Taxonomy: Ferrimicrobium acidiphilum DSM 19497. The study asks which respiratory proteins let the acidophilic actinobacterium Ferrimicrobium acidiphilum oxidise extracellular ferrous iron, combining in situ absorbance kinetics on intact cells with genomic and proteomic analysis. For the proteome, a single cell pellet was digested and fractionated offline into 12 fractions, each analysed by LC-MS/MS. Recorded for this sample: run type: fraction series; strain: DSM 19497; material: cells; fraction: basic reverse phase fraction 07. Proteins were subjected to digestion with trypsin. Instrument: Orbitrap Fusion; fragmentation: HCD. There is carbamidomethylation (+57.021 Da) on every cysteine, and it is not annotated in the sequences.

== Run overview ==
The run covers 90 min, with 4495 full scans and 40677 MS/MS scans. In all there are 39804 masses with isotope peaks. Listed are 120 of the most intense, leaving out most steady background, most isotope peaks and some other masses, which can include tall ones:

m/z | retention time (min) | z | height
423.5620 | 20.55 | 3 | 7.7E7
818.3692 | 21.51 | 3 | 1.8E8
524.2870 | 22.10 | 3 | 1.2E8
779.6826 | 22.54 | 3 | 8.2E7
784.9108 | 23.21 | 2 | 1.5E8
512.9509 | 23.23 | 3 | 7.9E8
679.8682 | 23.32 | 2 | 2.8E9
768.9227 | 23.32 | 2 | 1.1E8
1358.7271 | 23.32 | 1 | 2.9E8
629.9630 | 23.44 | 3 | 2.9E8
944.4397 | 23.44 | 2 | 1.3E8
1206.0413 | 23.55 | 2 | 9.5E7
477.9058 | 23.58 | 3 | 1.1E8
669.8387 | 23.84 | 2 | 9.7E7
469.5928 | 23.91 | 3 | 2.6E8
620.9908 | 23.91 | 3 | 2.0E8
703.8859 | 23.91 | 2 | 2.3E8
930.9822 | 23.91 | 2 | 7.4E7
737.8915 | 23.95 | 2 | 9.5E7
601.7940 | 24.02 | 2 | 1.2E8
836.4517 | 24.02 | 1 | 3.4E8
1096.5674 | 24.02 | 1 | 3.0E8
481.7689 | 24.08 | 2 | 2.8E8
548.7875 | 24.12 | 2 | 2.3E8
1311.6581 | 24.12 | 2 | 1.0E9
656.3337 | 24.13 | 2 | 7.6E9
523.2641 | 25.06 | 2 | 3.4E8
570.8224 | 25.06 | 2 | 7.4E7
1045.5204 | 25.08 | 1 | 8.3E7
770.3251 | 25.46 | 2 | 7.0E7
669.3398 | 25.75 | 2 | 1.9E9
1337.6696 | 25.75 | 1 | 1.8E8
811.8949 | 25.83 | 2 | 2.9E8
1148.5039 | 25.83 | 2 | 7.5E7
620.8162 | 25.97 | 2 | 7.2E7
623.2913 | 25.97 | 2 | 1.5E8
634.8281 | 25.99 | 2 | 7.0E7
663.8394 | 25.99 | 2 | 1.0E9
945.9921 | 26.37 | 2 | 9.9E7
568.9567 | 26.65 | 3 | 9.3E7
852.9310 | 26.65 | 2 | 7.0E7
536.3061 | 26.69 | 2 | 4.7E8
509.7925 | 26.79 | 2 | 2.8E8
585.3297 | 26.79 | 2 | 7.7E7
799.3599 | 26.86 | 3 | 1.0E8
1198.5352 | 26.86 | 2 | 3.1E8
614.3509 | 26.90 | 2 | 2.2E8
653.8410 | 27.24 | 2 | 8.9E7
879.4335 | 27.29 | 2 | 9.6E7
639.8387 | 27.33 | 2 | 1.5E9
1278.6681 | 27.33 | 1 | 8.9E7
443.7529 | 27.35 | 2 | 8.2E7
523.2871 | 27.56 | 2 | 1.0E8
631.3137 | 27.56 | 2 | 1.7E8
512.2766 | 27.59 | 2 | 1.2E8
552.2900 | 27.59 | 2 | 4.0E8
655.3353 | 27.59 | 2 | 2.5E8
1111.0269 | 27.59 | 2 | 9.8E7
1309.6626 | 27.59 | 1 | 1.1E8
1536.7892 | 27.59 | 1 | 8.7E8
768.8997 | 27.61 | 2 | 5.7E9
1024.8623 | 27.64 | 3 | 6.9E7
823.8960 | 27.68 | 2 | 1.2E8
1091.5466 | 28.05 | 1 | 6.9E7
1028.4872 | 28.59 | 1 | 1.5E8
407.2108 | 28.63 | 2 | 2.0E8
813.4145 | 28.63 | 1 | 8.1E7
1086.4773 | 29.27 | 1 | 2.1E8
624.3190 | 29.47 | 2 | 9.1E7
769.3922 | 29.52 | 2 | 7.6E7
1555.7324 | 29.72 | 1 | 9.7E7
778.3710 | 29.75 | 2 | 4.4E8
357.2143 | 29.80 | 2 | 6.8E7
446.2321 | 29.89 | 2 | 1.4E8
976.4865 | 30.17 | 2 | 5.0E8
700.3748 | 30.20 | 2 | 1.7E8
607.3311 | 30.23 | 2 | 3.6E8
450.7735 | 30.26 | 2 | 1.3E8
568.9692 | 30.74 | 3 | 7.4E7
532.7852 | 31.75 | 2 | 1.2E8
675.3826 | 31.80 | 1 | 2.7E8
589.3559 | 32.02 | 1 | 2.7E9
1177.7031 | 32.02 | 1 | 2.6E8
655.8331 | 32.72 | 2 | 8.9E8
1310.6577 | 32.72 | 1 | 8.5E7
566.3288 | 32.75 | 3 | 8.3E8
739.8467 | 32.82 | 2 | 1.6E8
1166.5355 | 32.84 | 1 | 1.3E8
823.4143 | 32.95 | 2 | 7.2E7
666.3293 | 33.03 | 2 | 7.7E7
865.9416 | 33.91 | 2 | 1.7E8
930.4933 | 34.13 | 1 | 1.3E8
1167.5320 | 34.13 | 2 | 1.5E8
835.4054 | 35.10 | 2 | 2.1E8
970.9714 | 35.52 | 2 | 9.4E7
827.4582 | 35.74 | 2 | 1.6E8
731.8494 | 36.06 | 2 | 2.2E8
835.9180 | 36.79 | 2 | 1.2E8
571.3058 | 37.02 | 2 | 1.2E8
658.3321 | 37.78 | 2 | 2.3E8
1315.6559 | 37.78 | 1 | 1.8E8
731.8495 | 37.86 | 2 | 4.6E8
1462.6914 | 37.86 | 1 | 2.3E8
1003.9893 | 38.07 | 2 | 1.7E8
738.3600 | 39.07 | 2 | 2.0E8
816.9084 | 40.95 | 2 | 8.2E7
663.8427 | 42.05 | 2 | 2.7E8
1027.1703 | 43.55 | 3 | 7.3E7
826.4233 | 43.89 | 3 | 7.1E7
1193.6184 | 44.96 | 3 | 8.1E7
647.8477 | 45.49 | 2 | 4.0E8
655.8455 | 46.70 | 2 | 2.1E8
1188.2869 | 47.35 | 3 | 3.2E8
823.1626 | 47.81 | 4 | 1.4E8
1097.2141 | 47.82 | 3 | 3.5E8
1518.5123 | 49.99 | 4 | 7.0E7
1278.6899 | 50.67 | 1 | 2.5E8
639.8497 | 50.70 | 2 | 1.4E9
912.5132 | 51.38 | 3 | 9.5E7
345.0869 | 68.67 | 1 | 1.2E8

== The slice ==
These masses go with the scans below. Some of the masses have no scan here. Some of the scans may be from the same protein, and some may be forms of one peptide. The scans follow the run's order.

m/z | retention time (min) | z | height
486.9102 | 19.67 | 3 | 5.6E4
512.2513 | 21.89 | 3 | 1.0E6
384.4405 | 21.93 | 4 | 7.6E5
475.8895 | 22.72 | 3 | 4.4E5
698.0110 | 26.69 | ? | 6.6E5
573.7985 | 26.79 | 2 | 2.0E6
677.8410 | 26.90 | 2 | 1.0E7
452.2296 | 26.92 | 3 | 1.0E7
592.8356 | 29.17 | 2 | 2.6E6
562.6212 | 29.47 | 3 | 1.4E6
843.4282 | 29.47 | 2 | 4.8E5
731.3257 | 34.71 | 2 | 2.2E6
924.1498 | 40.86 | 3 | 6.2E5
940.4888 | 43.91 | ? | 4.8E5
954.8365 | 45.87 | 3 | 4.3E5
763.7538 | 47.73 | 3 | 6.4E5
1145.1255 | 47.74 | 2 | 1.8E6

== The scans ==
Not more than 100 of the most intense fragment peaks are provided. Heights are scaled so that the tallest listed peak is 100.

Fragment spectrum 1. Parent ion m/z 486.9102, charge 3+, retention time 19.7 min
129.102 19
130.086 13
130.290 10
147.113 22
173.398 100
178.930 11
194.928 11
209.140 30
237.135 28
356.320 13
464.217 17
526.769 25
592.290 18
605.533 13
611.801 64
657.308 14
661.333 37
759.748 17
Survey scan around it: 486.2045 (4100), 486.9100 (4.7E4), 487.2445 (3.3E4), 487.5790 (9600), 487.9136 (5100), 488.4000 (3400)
Proposed sequence: HVLNRYPDGMEK (0.99)
From: NADH-quinone oxidoreductase subunit I (nqo9, A0A0D8FXH4)
Peaks accounted for: {"147.113": "y1+", "464.217": "y4+", "611.801": "y10++", "661.333": "y11++", "237.135": "b2+", "526.769": "b9++", "592.290": "b10++", "129.102": "y1-H2O+", "130.086": "y1-NH3+", "209.140": "a2+"}

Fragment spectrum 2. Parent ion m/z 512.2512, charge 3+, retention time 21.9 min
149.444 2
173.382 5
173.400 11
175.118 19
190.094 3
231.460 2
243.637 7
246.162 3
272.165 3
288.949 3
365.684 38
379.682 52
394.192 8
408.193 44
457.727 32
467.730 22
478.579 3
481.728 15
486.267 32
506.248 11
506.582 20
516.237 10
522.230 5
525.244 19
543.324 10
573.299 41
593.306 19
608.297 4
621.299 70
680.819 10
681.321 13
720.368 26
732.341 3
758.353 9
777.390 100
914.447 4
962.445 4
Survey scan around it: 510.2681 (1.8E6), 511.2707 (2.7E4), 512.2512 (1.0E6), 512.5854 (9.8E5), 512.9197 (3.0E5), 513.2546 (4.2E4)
Proposed sequence: YRDSVHGFSPVDR (0.99)
From: (S)-mandelate dehydrogenase (mdlB1, A0A0D8FUZ0)
Peaks accounted for: {"175.118": "y1+", "486.267": "y4+", "243.637": "y4++", "573.299": "y5+", "720.368": "y6+", "777.390": "y7+", "914.447": "y8+", "457.727": "y8++", "608.297": "y11++", "522.230": "b4+", "621.299": "b5+", "758.353": "b6+", "379.682": "b6++", "408.193": "b7++", "962.445": "b8+", "481.728": "b8++", "525.244": "b9++", "680.819": "b12++", "516.237": "b9-H2O++", "593.306": "a5+", "506.248": "p-H2O+++", "506.582": "p-H2O+++ isotope", "681.321": "b12++ isotope"}

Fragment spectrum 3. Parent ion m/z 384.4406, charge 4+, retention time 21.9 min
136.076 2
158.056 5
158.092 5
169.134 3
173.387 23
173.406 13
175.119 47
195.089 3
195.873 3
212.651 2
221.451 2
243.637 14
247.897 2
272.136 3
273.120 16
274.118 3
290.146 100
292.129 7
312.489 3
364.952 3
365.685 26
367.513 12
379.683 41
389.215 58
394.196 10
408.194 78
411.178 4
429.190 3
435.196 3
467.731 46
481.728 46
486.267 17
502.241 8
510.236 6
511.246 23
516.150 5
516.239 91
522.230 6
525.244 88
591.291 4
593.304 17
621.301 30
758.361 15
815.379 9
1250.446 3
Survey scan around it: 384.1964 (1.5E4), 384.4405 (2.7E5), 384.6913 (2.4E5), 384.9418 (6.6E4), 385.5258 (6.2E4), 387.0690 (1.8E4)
Same neutral mass as scan 2, at another charge and at about the same time. Recurring here: scan 2's b6+, b6++, b7++, b8++, b9++, y1+, y4+ and y4++.
Proposed sequence: YRDSVHGFSPVDR (0.99)
From: (S)-mandelate dehydrogenase (mdlB1, A0A0D8FUZ0)
Peaks accounted for: {"175.119": "y1+", "290.146": "y2+", "389.215": "y3+", "486.267": "y4+", "243.637": "y4++", "435.196": "b3+", "522.230": "b4+", "621.301": "b5+", "758.361": "b6+", "379.683": "b6++", "815.379": "b7+", "408.194": "b7++", "481.728": "b8++", "525.244": "b9++", "158.092": "y1-NH3+", "272.136": "y2-H2O+", "273.120": "y2-NH3+", "516.239": "b9-H2O++", "593.304": "a5+", "195.089": "int(HG)", "274.118": "int(GFS-H2O)", "292.129": "int(GFS)", "429.190": "int(HGFS)", "136.076": "immonium Y"}

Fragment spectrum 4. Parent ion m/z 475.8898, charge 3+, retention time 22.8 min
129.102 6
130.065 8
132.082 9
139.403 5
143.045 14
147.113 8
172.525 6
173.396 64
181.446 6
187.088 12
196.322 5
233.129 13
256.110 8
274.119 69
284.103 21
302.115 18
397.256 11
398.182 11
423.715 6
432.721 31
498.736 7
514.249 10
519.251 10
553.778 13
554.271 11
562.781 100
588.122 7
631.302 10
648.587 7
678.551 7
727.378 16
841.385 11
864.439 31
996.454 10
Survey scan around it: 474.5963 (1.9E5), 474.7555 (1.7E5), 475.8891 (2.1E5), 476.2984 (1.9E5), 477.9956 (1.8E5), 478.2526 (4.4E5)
Proposed sequence: DWPYHQSDLHK (0.99)
From: Adenylosuccinate synthetase (purA, A0A0D8FY96)
Peaks accounted for: {"147.113": "y1+", "397.256": "y3+", "727.378": "y6+", "864.439": "y7+", "432.721": "y7++", "514.249": "y8++", "562.781": "y9++", "302.115": "b2+", "129.102": "y1-H2O+", "423.715": "y7-H2O++", "553.778": "y9-H2O++", "554.271": "y9-NH3++", "284.103": "b2-H2O+", "274.119": "a2+", "398.182": "int(PYH)"}

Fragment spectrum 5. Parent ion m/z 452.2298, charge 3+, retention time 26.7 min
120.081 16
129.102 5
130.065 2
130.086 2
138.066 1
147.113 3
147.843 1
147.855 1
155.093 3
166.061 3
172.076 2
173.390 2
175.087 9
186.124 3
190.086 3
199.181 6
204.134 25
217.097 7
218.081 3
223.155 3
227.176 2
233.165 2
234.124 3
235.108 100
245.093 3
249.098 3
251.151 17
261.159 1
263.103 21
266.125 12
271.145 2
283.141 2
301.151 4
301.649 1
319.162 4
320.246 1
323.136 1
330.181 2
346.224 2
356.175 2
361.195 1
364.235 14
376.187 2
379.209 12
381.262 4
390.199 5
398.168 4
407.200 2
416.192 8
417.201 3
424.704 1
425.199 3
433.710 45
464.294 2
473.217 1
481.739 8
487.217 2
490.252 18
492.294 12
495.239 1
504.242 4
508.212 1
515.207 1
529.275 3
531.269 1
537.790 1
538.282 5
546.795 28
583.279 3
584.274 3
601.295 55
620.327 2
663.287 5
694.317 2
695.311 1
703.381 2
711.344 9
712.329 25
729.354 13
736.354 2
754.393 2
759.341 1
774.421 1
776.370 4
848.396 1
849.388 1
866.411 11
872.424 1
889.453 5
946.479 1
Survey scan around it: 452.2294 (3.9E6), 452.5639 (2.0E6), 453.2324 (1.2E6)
Proposed sequence: DFLLHQPNAN[+0.9840]GK (0.99)
From: Carboxymethylenebutenolidase (clcD2, A0A0D8FRK6)
Peaks accounted for: {"147.113": "y1+", "204.134": "y2+", "319.162": "y3+", "390.199": "y4+", "504.242": "y5+", "601.295": "y6+", "301.151": "y6++", "729.354": "y7+", "866.411": "y8+", "433.710": "y8++", "490.252": "y9++", "546.795": "y10++", "620.327": "y11++", "263.103": "b2+", "376.187": "b3+", "754.393": "b6+", "129.102": "y1-H2O+", "130.086": "y1-NH3+", "186.124": "y2-H2O+", "487.217": "y5-NH3+", "584.274": "y6-NH3+", "712.329": "y7-NH3+", "849.388": "y8-NH3+", "425.199": "y8-NH3++", "481.739": "y9-NH3++", "538.282": "y10-NH3++", "245.093": "b2-H2O+", "235.108": "a2+", "199.181": "int(LL-CO)", "223.155": "int(LH-CO)", "227.176": "int(LL)", "233.165": "int(FL-CO)", "251.151": "int(LH)", "261.159": "int(FL)", "266.125": "int(HQ)", "283.141": "int(PNA)", "364.235": "int(LLH)", "379.209": "int(LHQ)", "398.168": "int(PNAN[+0.9840])", "492.294": "int(LLHQ)", "120.081": "immonium F"}

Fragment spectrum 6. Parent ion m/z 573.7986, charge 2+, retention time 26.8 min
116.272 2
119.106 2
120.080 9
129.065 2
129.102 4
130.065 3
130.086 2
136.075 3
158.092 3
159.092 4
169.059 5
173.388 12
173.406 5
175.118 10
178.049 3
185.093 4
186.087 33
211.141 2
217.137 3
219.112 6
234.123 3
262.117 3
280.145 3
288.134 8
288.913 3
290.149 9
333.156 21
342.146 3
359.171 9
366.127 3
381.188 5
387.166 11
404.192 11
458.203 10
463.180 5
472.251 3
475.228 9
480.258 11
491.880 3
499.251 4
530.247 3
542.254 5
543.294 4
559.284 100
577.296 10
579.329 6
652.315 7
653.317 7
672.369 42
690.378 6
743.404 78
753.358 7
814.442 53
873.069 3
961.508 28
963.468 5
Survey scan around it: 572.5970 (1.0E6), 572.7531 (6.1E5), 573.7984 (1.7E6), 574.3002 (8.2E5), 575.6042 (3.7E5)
Proposed sequence: ANFAALPATDR (0.99)
From: Acyl-homoserine lactone acylase QuiP (quiP, A0A0D8FX35)
Peaks accounted for: {"175.118": "y1+", "290.149": "y2+", "559.284": "y5+", "280.145": "y5++", "672.369": "y6+", "743.404": "y7+", "814.442": "y8+", "961.508": "y9+", "186.087": "b2+", "333.156": "b3+", "404.192": "b4+", "475.228": "b5+", "542.254": "y5-NH3+", "472.251": "y9-H2O++", "169.059": "b2-NH3+", "387.166": "b4-NH3+", "458.203": "b5-NH3+", "158.092": "a2+", "219.112": "int(FA)", "234.123": "int(NF-CO)", "262.117": "int(NF)", "120.080": "immonium F"}

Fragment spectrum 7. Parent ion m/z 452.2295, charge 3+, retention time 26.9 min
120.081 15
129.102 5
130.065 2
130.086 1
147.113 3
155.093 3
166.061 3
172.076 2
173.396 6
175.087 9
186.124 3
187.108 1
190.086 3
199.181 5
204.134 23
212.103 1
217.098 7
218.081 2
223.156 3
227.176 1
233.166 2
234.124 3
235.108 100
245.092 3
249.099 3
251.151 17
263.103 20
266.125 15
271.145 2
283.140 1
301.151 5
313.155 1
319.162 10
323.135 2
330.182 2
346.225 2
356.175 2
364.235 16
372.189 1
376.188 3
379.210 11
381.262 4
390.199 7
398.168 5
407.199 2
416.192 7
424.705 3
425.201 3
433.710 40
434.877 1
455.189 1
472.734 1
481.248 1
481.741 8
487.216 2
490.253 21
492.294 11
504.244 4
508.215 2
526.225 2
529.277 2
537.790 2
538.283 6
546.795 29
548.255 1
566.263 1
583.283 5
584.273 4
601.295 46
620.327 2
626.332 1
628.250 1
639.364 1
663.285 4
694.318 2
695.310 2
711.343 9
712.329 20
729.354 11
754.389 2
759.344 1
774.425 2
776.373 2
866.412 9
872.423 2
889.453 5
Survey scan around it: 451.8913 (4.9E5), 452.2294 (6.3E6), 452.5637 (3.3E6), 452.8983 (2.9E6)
The same precursor as scan 5 and at about the same time. Recurring here: scan 5's y6+, y6++, y7+, y8+, y8++, y9++, y10++ and y11++.
Proposed sequence: DFLLHQPNAN[+0.9840]GK (0.99)
From: Carboxymethylenebutenolidase (clcD2, A0A0D8FRK6)
Peaks accounted for: {"147.113": "y1+", "204.134": "y2+", "319.162": "y3+", "390.199": "y4+", "504.244": "y5+", "601.295": "y6+", "301.151": "y6++", "729.354": "y7+", "866.412": "y8+", "433.710": "y8++", "490.253": "y9++", "546.795": "y10++", "620.327": "y11++", "263.103": "b2+", "376.188": "b3+", "626.332": "b5+", "754.389": "b6+", "129.102": "y1-H2O+", "130.086": "y1-NH3+", "186.124": "y2-H2O+", "187.108": "y2-NH3+", "372.189": "y4-H2O+", "487.216": "y5-NH3+", "584.273": "y6-NH3+", "712.329": "y7-NH3+", "425.201": "y8-NH3++", "481.741": "y9-NH3++", "538.283": "y10-NH3++", "245.092": "b2-H2O+", "235.108": "a2+", "199.181": "int(LL-CO)", "212.103": "int(PN)", "223.156": "int(LH-CO)", "227.176": "int(LL)", "251.151": "int(LH)", "266.125": "int(HQ)", "283.140": "int(PNA)", "364.235": "int(LLH)", "379.210": "int(LHQ)", "398.168": "int(PNAN[+0.9840])", "455.189": "int(PNAN[+0.9840]G)", "492.294": "int(LLHQ)", "120.081": "immonium F"}

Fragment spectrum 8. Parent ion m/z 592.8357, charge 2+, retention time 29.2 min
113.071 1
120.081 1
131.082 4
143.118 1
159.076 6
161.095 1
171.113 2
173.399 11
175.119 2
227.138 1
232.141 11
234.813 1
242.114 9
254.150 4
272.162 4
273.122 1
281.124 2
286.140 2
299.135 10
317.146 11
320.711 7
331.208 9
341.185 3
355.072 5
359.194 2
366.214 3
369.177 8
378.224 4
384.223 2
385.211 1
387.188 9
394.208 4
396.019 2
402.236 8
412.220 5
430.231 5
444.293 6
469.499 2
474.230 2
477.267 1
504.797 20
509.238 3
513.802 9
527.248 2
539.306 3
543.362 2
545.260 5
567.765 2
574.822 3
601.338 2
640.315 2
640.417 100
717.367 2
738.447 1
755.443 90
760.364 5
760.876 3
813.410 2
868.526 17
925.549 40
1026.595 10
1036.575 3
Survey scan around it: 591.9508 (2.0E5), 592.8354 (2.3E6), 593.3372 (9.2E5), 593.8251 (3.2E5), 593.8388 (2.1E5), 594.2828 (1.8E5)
Proposed sequence: ASTGIDPVLVGR (0.99)
From: Aspartate-semialdehyde dehydrogenase (asd, A0A0D8FTG2)
Peaks accounted for: {"175.119": "y1+", "232.141": "y2+", "331.208": "y3+", "444.293": "y4+", "543.362": "y5+", "640.417": "y6+", "320.711": "y6++", "755.443": "y7+", "378.224": "y7++", "868.526": "y8+", "925.549": "y9+", "1026.595": "y10+", "513.802": "y10++", "159.076": "b2+", "317.146": "b4+", "430.231": "b5+", "545.260": "b6+", "504.797": "y10-H2O++", "242.114": "b3-H2O+", "299.135": "b4-H2O+", "412.220": "b5-H2O+", "527.248": "b6-H2O+", "131.082": "a2+", "402.236": "a5+", "143.118": "int(GI-CO)", "171.113": "int(GI)", "254.150": "int(TGI-H2O)", "272.162": "int(TGI)", "286.140": "int(GID)", "359.194": "int(STGI)", "387.188": "int(TGID)"}

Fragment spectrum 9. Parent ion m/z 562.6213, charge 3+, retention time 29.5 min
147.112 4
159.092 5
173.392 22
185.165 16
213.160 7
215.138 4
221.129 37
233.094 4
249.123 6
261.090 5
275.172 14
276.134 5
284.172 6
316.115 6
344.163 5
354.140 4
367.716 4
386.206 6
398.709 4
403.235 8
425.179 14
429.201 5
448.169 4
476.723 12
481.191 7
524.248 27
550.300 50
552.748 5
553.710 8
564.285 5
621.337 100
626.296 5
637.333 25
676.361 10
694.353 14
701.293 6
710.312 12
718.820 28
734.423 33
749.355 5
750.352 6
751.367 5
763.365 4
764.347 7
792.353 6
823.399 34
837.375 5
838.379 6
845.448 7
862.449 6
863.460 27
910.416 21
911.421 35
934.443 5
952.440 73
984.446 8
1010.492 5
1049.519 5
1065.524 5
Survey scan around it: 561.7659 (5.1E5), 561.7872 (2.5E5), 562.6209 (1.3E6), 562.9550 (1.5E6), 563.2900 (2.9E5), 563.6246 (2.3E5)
Proposed sequence: TDHAVLGEEIAFQGAK (0.99)
From: Carboxymethylenebutenolidase (clcD2, A0A0D8FRK6)
Peaks accounted for: {"147.112": "y1+", "275.172": "y3+", "403.235": "y4+", "550.300": "y5+", "621.337": "y6+", "734.423": "y7+", "367.716": "y7++", "863.460": "y8+", "1049.519": "y10+", "354.140": "b3+", "425.179": "b4+", "524.248": "b5+", "637.333": "b6+", "694.353": "b7+", "823.399": "b8+", "952.440": "b9+", "476.723": "b9++", "1065.524": "b10+", "386.206": "y4-NH3+", "845.448": "y8-H2O+", "185.165": "int(VL-CO)", "213.160": "int(VL)", "276.134": "int(FQ)", "316.115": "int(GEE)", "429.201": "int(LGEE)"}

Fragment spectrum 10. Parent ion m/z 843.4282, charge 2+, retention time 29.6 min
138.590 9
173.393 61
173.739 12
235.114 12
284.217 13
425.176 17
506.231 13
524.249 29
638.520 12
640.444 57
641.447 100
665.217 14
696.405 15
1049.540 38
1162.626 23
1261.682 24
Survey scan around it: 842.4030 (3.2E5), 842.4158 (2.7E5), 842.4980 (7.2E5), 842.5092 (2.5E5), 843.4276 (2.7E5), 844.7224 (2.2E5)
The same neutral mass as scan 9, in a different charge state and at about the same time. The peaks in common include scan 9's b4+, b5+ and y10+.
Proposed sequence: TDHAVLGEEIAFQGAK (0.60)
From: Carboxymethylenebutenolidase (clcD2, A0A0D8FRK6), if the peptide is right
Peaks accounted for: {"1049.540": "y10+", "1162.626": "y11+", "1261.682": "y12+", "425.176": "b4+", "524.249": "b5+", "506.231": "b5-H2O+"}

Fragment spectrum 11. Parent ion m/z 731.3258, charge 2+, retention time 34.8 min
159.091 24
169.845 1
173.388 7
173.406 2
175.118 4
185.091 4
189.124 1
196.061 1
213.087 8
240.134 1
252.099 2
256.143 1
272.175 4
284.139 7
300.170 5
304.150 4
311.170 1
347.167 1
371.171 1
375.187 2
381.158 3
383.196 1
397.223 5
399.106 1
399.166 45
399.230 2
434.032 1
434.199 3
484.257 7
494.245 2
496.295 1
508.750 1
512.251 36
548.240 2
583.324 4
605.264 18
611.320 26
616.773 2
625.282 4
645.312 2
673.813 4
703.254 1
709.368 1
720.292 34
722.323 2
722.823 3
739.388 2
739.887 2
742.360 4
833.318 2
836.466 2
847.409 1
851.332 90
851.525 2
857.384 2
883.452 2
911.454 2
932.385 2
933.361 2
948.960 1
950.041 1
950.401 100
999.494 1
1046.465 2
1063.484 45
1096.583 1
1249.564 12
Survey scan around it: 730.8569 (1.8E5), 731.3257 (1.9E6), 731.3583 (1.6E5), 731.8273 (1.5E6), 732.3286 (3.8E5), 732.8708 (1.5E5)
Proposed sequence: DPWLVMN[+0.9840]GNSGDR (0.99)
From: Acyl-homoserine lactone acylase QuiP (quiP, A0A0D8FX35)
Peaks accounted for: {"175.118": "y1+", "347.167": "y3+", "434.199": "y4+", "548.240": "y5+", "605.264": "y6+", "720.292": "y7+", "851.332": "y8+", "950.401": "y9+", "1063.484": "y10+", "1249.564": "y11+", "625.282": "y11++", "673.813": "y12++", "213.087": "b2+", "399.166": "b3+", "512.251": "b4+", "611.320": "b5+", "742.360": "b6+", "857.384": "b7+", "833.318": "y8-H2O+", "932.385": "y9-H2O+", "1046.465": "y10-NH3+", "616.773": "y11-NH3++", "381.158": "b3-H2O+", "494.245": "b4-H2O+", "185.091": "a2+", "371.171": "a3+", "484.257": "a4+", "583.324": "a5+", "722.323": "p-H2O++", "256.143": "int(PW-CO)", "272.175": "int(WL-CO)", "284.139": "int(PW)", "300.170": "int(WL)", "397.223": "int(PWL)", "496.295": "int(PWLV)", "159.091": "immonium W", "722.823": "p-H2O++ isotope"}

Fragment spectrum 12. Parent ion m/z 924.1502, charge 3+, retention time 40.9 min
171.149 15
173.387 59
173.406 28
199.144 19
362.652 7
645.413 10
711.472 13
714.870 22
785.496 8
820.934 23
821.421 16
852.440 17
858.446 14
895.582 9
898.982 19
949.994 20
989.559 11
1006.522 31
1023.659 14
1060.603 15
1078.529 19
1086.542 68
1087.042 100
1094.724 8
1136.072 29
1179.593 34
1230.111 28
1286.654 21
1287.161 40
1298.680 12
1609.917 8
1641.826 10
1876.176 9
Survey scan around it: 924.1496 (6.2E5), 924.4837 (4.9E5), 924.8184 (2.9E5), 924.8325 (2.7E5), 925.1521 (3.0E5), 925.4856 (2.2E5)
Proposed sequence: VVLTSVCNTGVGADVTHAGTWPIFLR (0.90)
From: L,D-transpeptidase catalytic domain (FEAC_15050, A0A0D8FTX7)
Peaks accounted for: {"645.413": "y5+", "989.559": "y8+", "1060.603": "y9+", "820.934": "y15++", "898.982": "y17++", "1006.522": "y19++", "1086.542": "y20++", "1136.072": "y21++", "1179.593": "y22++", "1230.111": "y23++", "1286.654": "y24++", "199.144": "b2+", "171.149": "a2+", "1087.042": "y20++ isotope", "1287.161": "y24++ isotope"}

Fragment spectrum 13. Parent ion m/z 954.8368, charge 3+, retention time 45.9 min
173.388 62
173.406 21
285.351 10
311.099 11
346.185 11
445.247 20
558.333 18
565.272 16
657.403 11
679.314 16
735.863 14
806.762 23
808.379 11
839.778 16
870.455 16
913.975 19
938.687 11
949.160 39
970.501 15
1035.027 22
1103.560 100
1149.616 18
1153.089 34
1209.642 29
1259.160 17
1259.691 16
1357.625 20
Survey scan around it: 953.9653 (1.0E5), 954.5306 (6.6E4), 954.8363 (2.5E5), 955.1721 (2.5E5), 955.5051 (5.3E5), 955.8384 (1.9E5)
Proposed sequence: TMIVLVHELSGLVIGLNQHQDFGGER (0.90)
From: Metallothiol transferase FosB (fosB, A0A0D8FT13)
Peaks accounted for: {"565.272": "y5+", "1357.625": "y12+", "679.314": "y12++", "735.863": "y13++", "870.455": "y16++", "913.975": "y17++", "970.501": "y18++", "1035.027": "y19++", "1103.560": "y20++", "1153.089": "y21++", "1209.642": "y22++", "1259.160": "y23++", "839.778": "y23+++", "346.185": "b3+", "445.247": "b4+", "558.333": "b5+", "657.403": "b6+", "1149.616": "b21++", "949.160": "p-NH3+++"}

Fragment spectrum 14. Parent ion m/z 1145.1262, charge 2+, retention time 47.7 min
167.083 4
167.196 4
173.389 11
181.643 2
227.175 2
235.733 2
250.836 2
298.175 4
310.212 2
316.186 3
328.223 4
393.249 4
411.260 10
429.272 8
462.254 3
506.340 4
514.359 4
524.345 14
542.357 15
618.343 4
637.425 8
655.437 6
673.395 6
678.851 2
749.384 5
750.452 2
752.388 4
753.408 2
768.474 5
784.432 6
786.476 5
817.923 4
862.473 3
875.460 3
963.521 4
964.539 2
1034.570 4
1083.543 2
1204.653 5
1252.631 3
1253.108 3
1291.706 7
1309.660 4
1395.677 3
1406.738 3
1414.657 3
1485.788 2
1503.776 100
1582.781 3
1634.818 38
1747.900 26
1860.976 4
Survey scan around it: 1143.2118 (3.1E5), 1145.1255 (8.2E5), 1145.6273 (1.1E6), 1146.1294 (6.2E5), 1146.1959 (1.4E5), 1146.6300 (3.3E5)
Proposed sequence: ILTTIIMPDSGLATIMGVDVTK (0.99)
From: Daunorubicin/doxorubicin resistance ATP-binding protein DrrA (drrA1, A0A0D8FWB1)
Peaks accounted for: {"462.254": "y4+", "618.343": "y6+", "749.384": "y7+", "862.473": "y8+", "963.521": "y9+", "1034.570": "y10+", "1204.653": "y12+", "1291.706": "y13+", "1406.738": "y14+", "1503.776": "y15+", "752.388": "y15++", "1634.818": "y16+", "817.923": "y16++", "1747.900": "y17+", "1860.976": "y18+", "227.175": "b2+", "328.223": "b3+", "429.272": "b4+", "542.357": "b5+", "655.437": "b6+", "786.476": "b7+", "1485.788": "y15-H2O+", "310.212": "b3-H2O+", "411.260": "b4-H2O+", "524.345": "b5-H2O+", "637.425": "b6-H2O+", "768.474": "b7-H2O+", "514.359": "a5+", "298.175": "int(LTT-H2O)", "316.186": "int(LTT)"}

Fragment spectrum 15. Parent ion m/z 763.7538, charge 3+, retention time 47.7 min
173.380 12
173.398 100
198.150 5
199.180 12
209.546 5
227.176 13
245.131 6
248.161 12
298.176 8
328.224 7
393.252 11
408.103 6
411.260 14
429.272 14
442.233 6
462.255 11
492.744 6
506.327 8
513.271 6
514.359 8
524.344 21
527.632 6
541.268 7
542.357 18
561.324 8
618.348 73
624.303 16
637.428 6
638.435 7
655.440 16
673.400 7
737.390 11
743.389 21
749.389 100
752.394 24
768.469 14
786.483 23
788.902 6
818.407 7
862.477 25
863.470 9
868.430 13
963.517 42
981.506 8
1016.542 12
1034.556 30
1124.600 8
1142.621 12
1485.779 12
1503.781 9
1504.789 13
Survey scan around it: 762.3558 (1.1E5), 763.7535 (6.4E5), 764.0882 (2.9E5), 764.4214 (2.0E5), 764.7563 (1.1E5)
The same neutral mass as scan 14, at another charge and at about the same time. Recurring here: scan 14's y4+, y6+, y7+, y8+, y9+, y10+, y15+ and y15++.
Proposed sequence: ILTTIIMPDSGLATIMGVDVTK (0.99)
From: Daunorubicin/doxorubicin resistance ATP-binding protein DrrA (drrA1, A0A0D8FWB1)
Peaks accounted for: {"248.161": "y2+", "462.255": "y4+", "561.324": "y5+", "618.348": "y6+", "749.389": "y7+", "862.477": "y8+", "963.517": "y9+", "1034.556": "y10+", "1503.781": "y15+", "752.394": "y15++", "227.176": "b2+", "328.224": "b3+", "429.272": "b4+", "542.357": "b5+", "655.440": "b6+", "786.483": "b7+", "1142.621": "b11+", "1016.542": "y10-H2O+", "1485.779": "y15-H2O+", "743.389": "y15-H2O++", "411.260": "b4-H2O+", "524.344": "b5-H2O+", "637.428": "b6-H2O+", "768.469": "b7-H2O+", "1124.600": "b11-H2O+", "199.180": "a2+", "514.359": "a5+", "245.131": "int(IM)", "1504.789": "y15+ isotope"}

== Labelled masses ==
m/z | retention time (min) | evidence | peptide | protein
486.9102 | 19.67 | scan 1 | HVLNRYPDGMEK | nqo9
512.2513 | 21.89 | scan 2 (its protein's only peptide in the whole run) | YRDSVHGFSPVDR | mdlB1 (rests on one peptide)
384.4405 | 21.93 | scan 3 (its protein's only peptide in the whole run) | YRDSVHGFSPVDR | mdlB1 (rests on one peptide)
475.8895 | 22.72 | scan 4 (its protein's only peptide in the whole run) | DWPYHQSDLHK | purA (rests on one peptide)
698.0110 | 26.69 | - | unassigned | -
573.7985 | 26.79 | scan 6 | ANFAALPATDR | quiP
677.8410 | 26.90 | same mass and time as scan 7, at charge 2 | DFLLHQPNAN[+0.9840]GK | clcD2
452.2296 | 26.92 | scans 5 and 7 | DFLLHQPNAN[+0.9840]GK | clcD2
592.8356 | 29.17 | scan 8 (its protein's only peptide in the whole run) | ASTGIDPVLVGR | asd (rests on one peptide)
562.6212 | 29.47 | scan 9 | TDHAVLGEEIAFQGAK | clcD2
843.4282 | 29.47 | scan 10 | TDHAVLGEEIAFQGAK (uncertain) | clcD2, if the peptide is right
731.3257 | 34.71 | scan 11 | DPWLVMN[+0.9840]GNSGDR | quiP
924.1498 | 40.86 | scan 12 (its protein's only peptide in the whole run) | VVLTSVCNTGVGADVTHAGTWPIFLR | L,D-transpeptidase catalytic domain (A0A0D8FTX7) (rests on one peptide)
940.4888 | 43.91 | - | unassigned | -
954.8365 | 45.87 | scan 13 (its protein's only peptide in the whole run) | TMIVLVHELSGLVIGLNQHQDFGGER | fosB (rests on one peptide)
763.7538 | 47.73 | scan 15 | ILTTIIMPDSGLATIMGVDVTK | drrA1
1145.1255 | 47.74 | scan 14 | ILTTIIMPDSGLATIMGVDVTK | drrA1

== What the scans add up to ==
- Scans 5, 7 and 9: 2 peptides of Carboxymethylenebutenolidase (clcD2, A0A0D8FRK6). These scans cover residues 2-17 and 106-117 of its 248 residues. Scan 10 may belong here too.
- Scans 6 and 11: 2 peptides of Acyl-homoserine lactone acylase QuiP (quiP, A0A0D8FX35). These scans cover residues 140-150 and 486-498 of its 821 residues.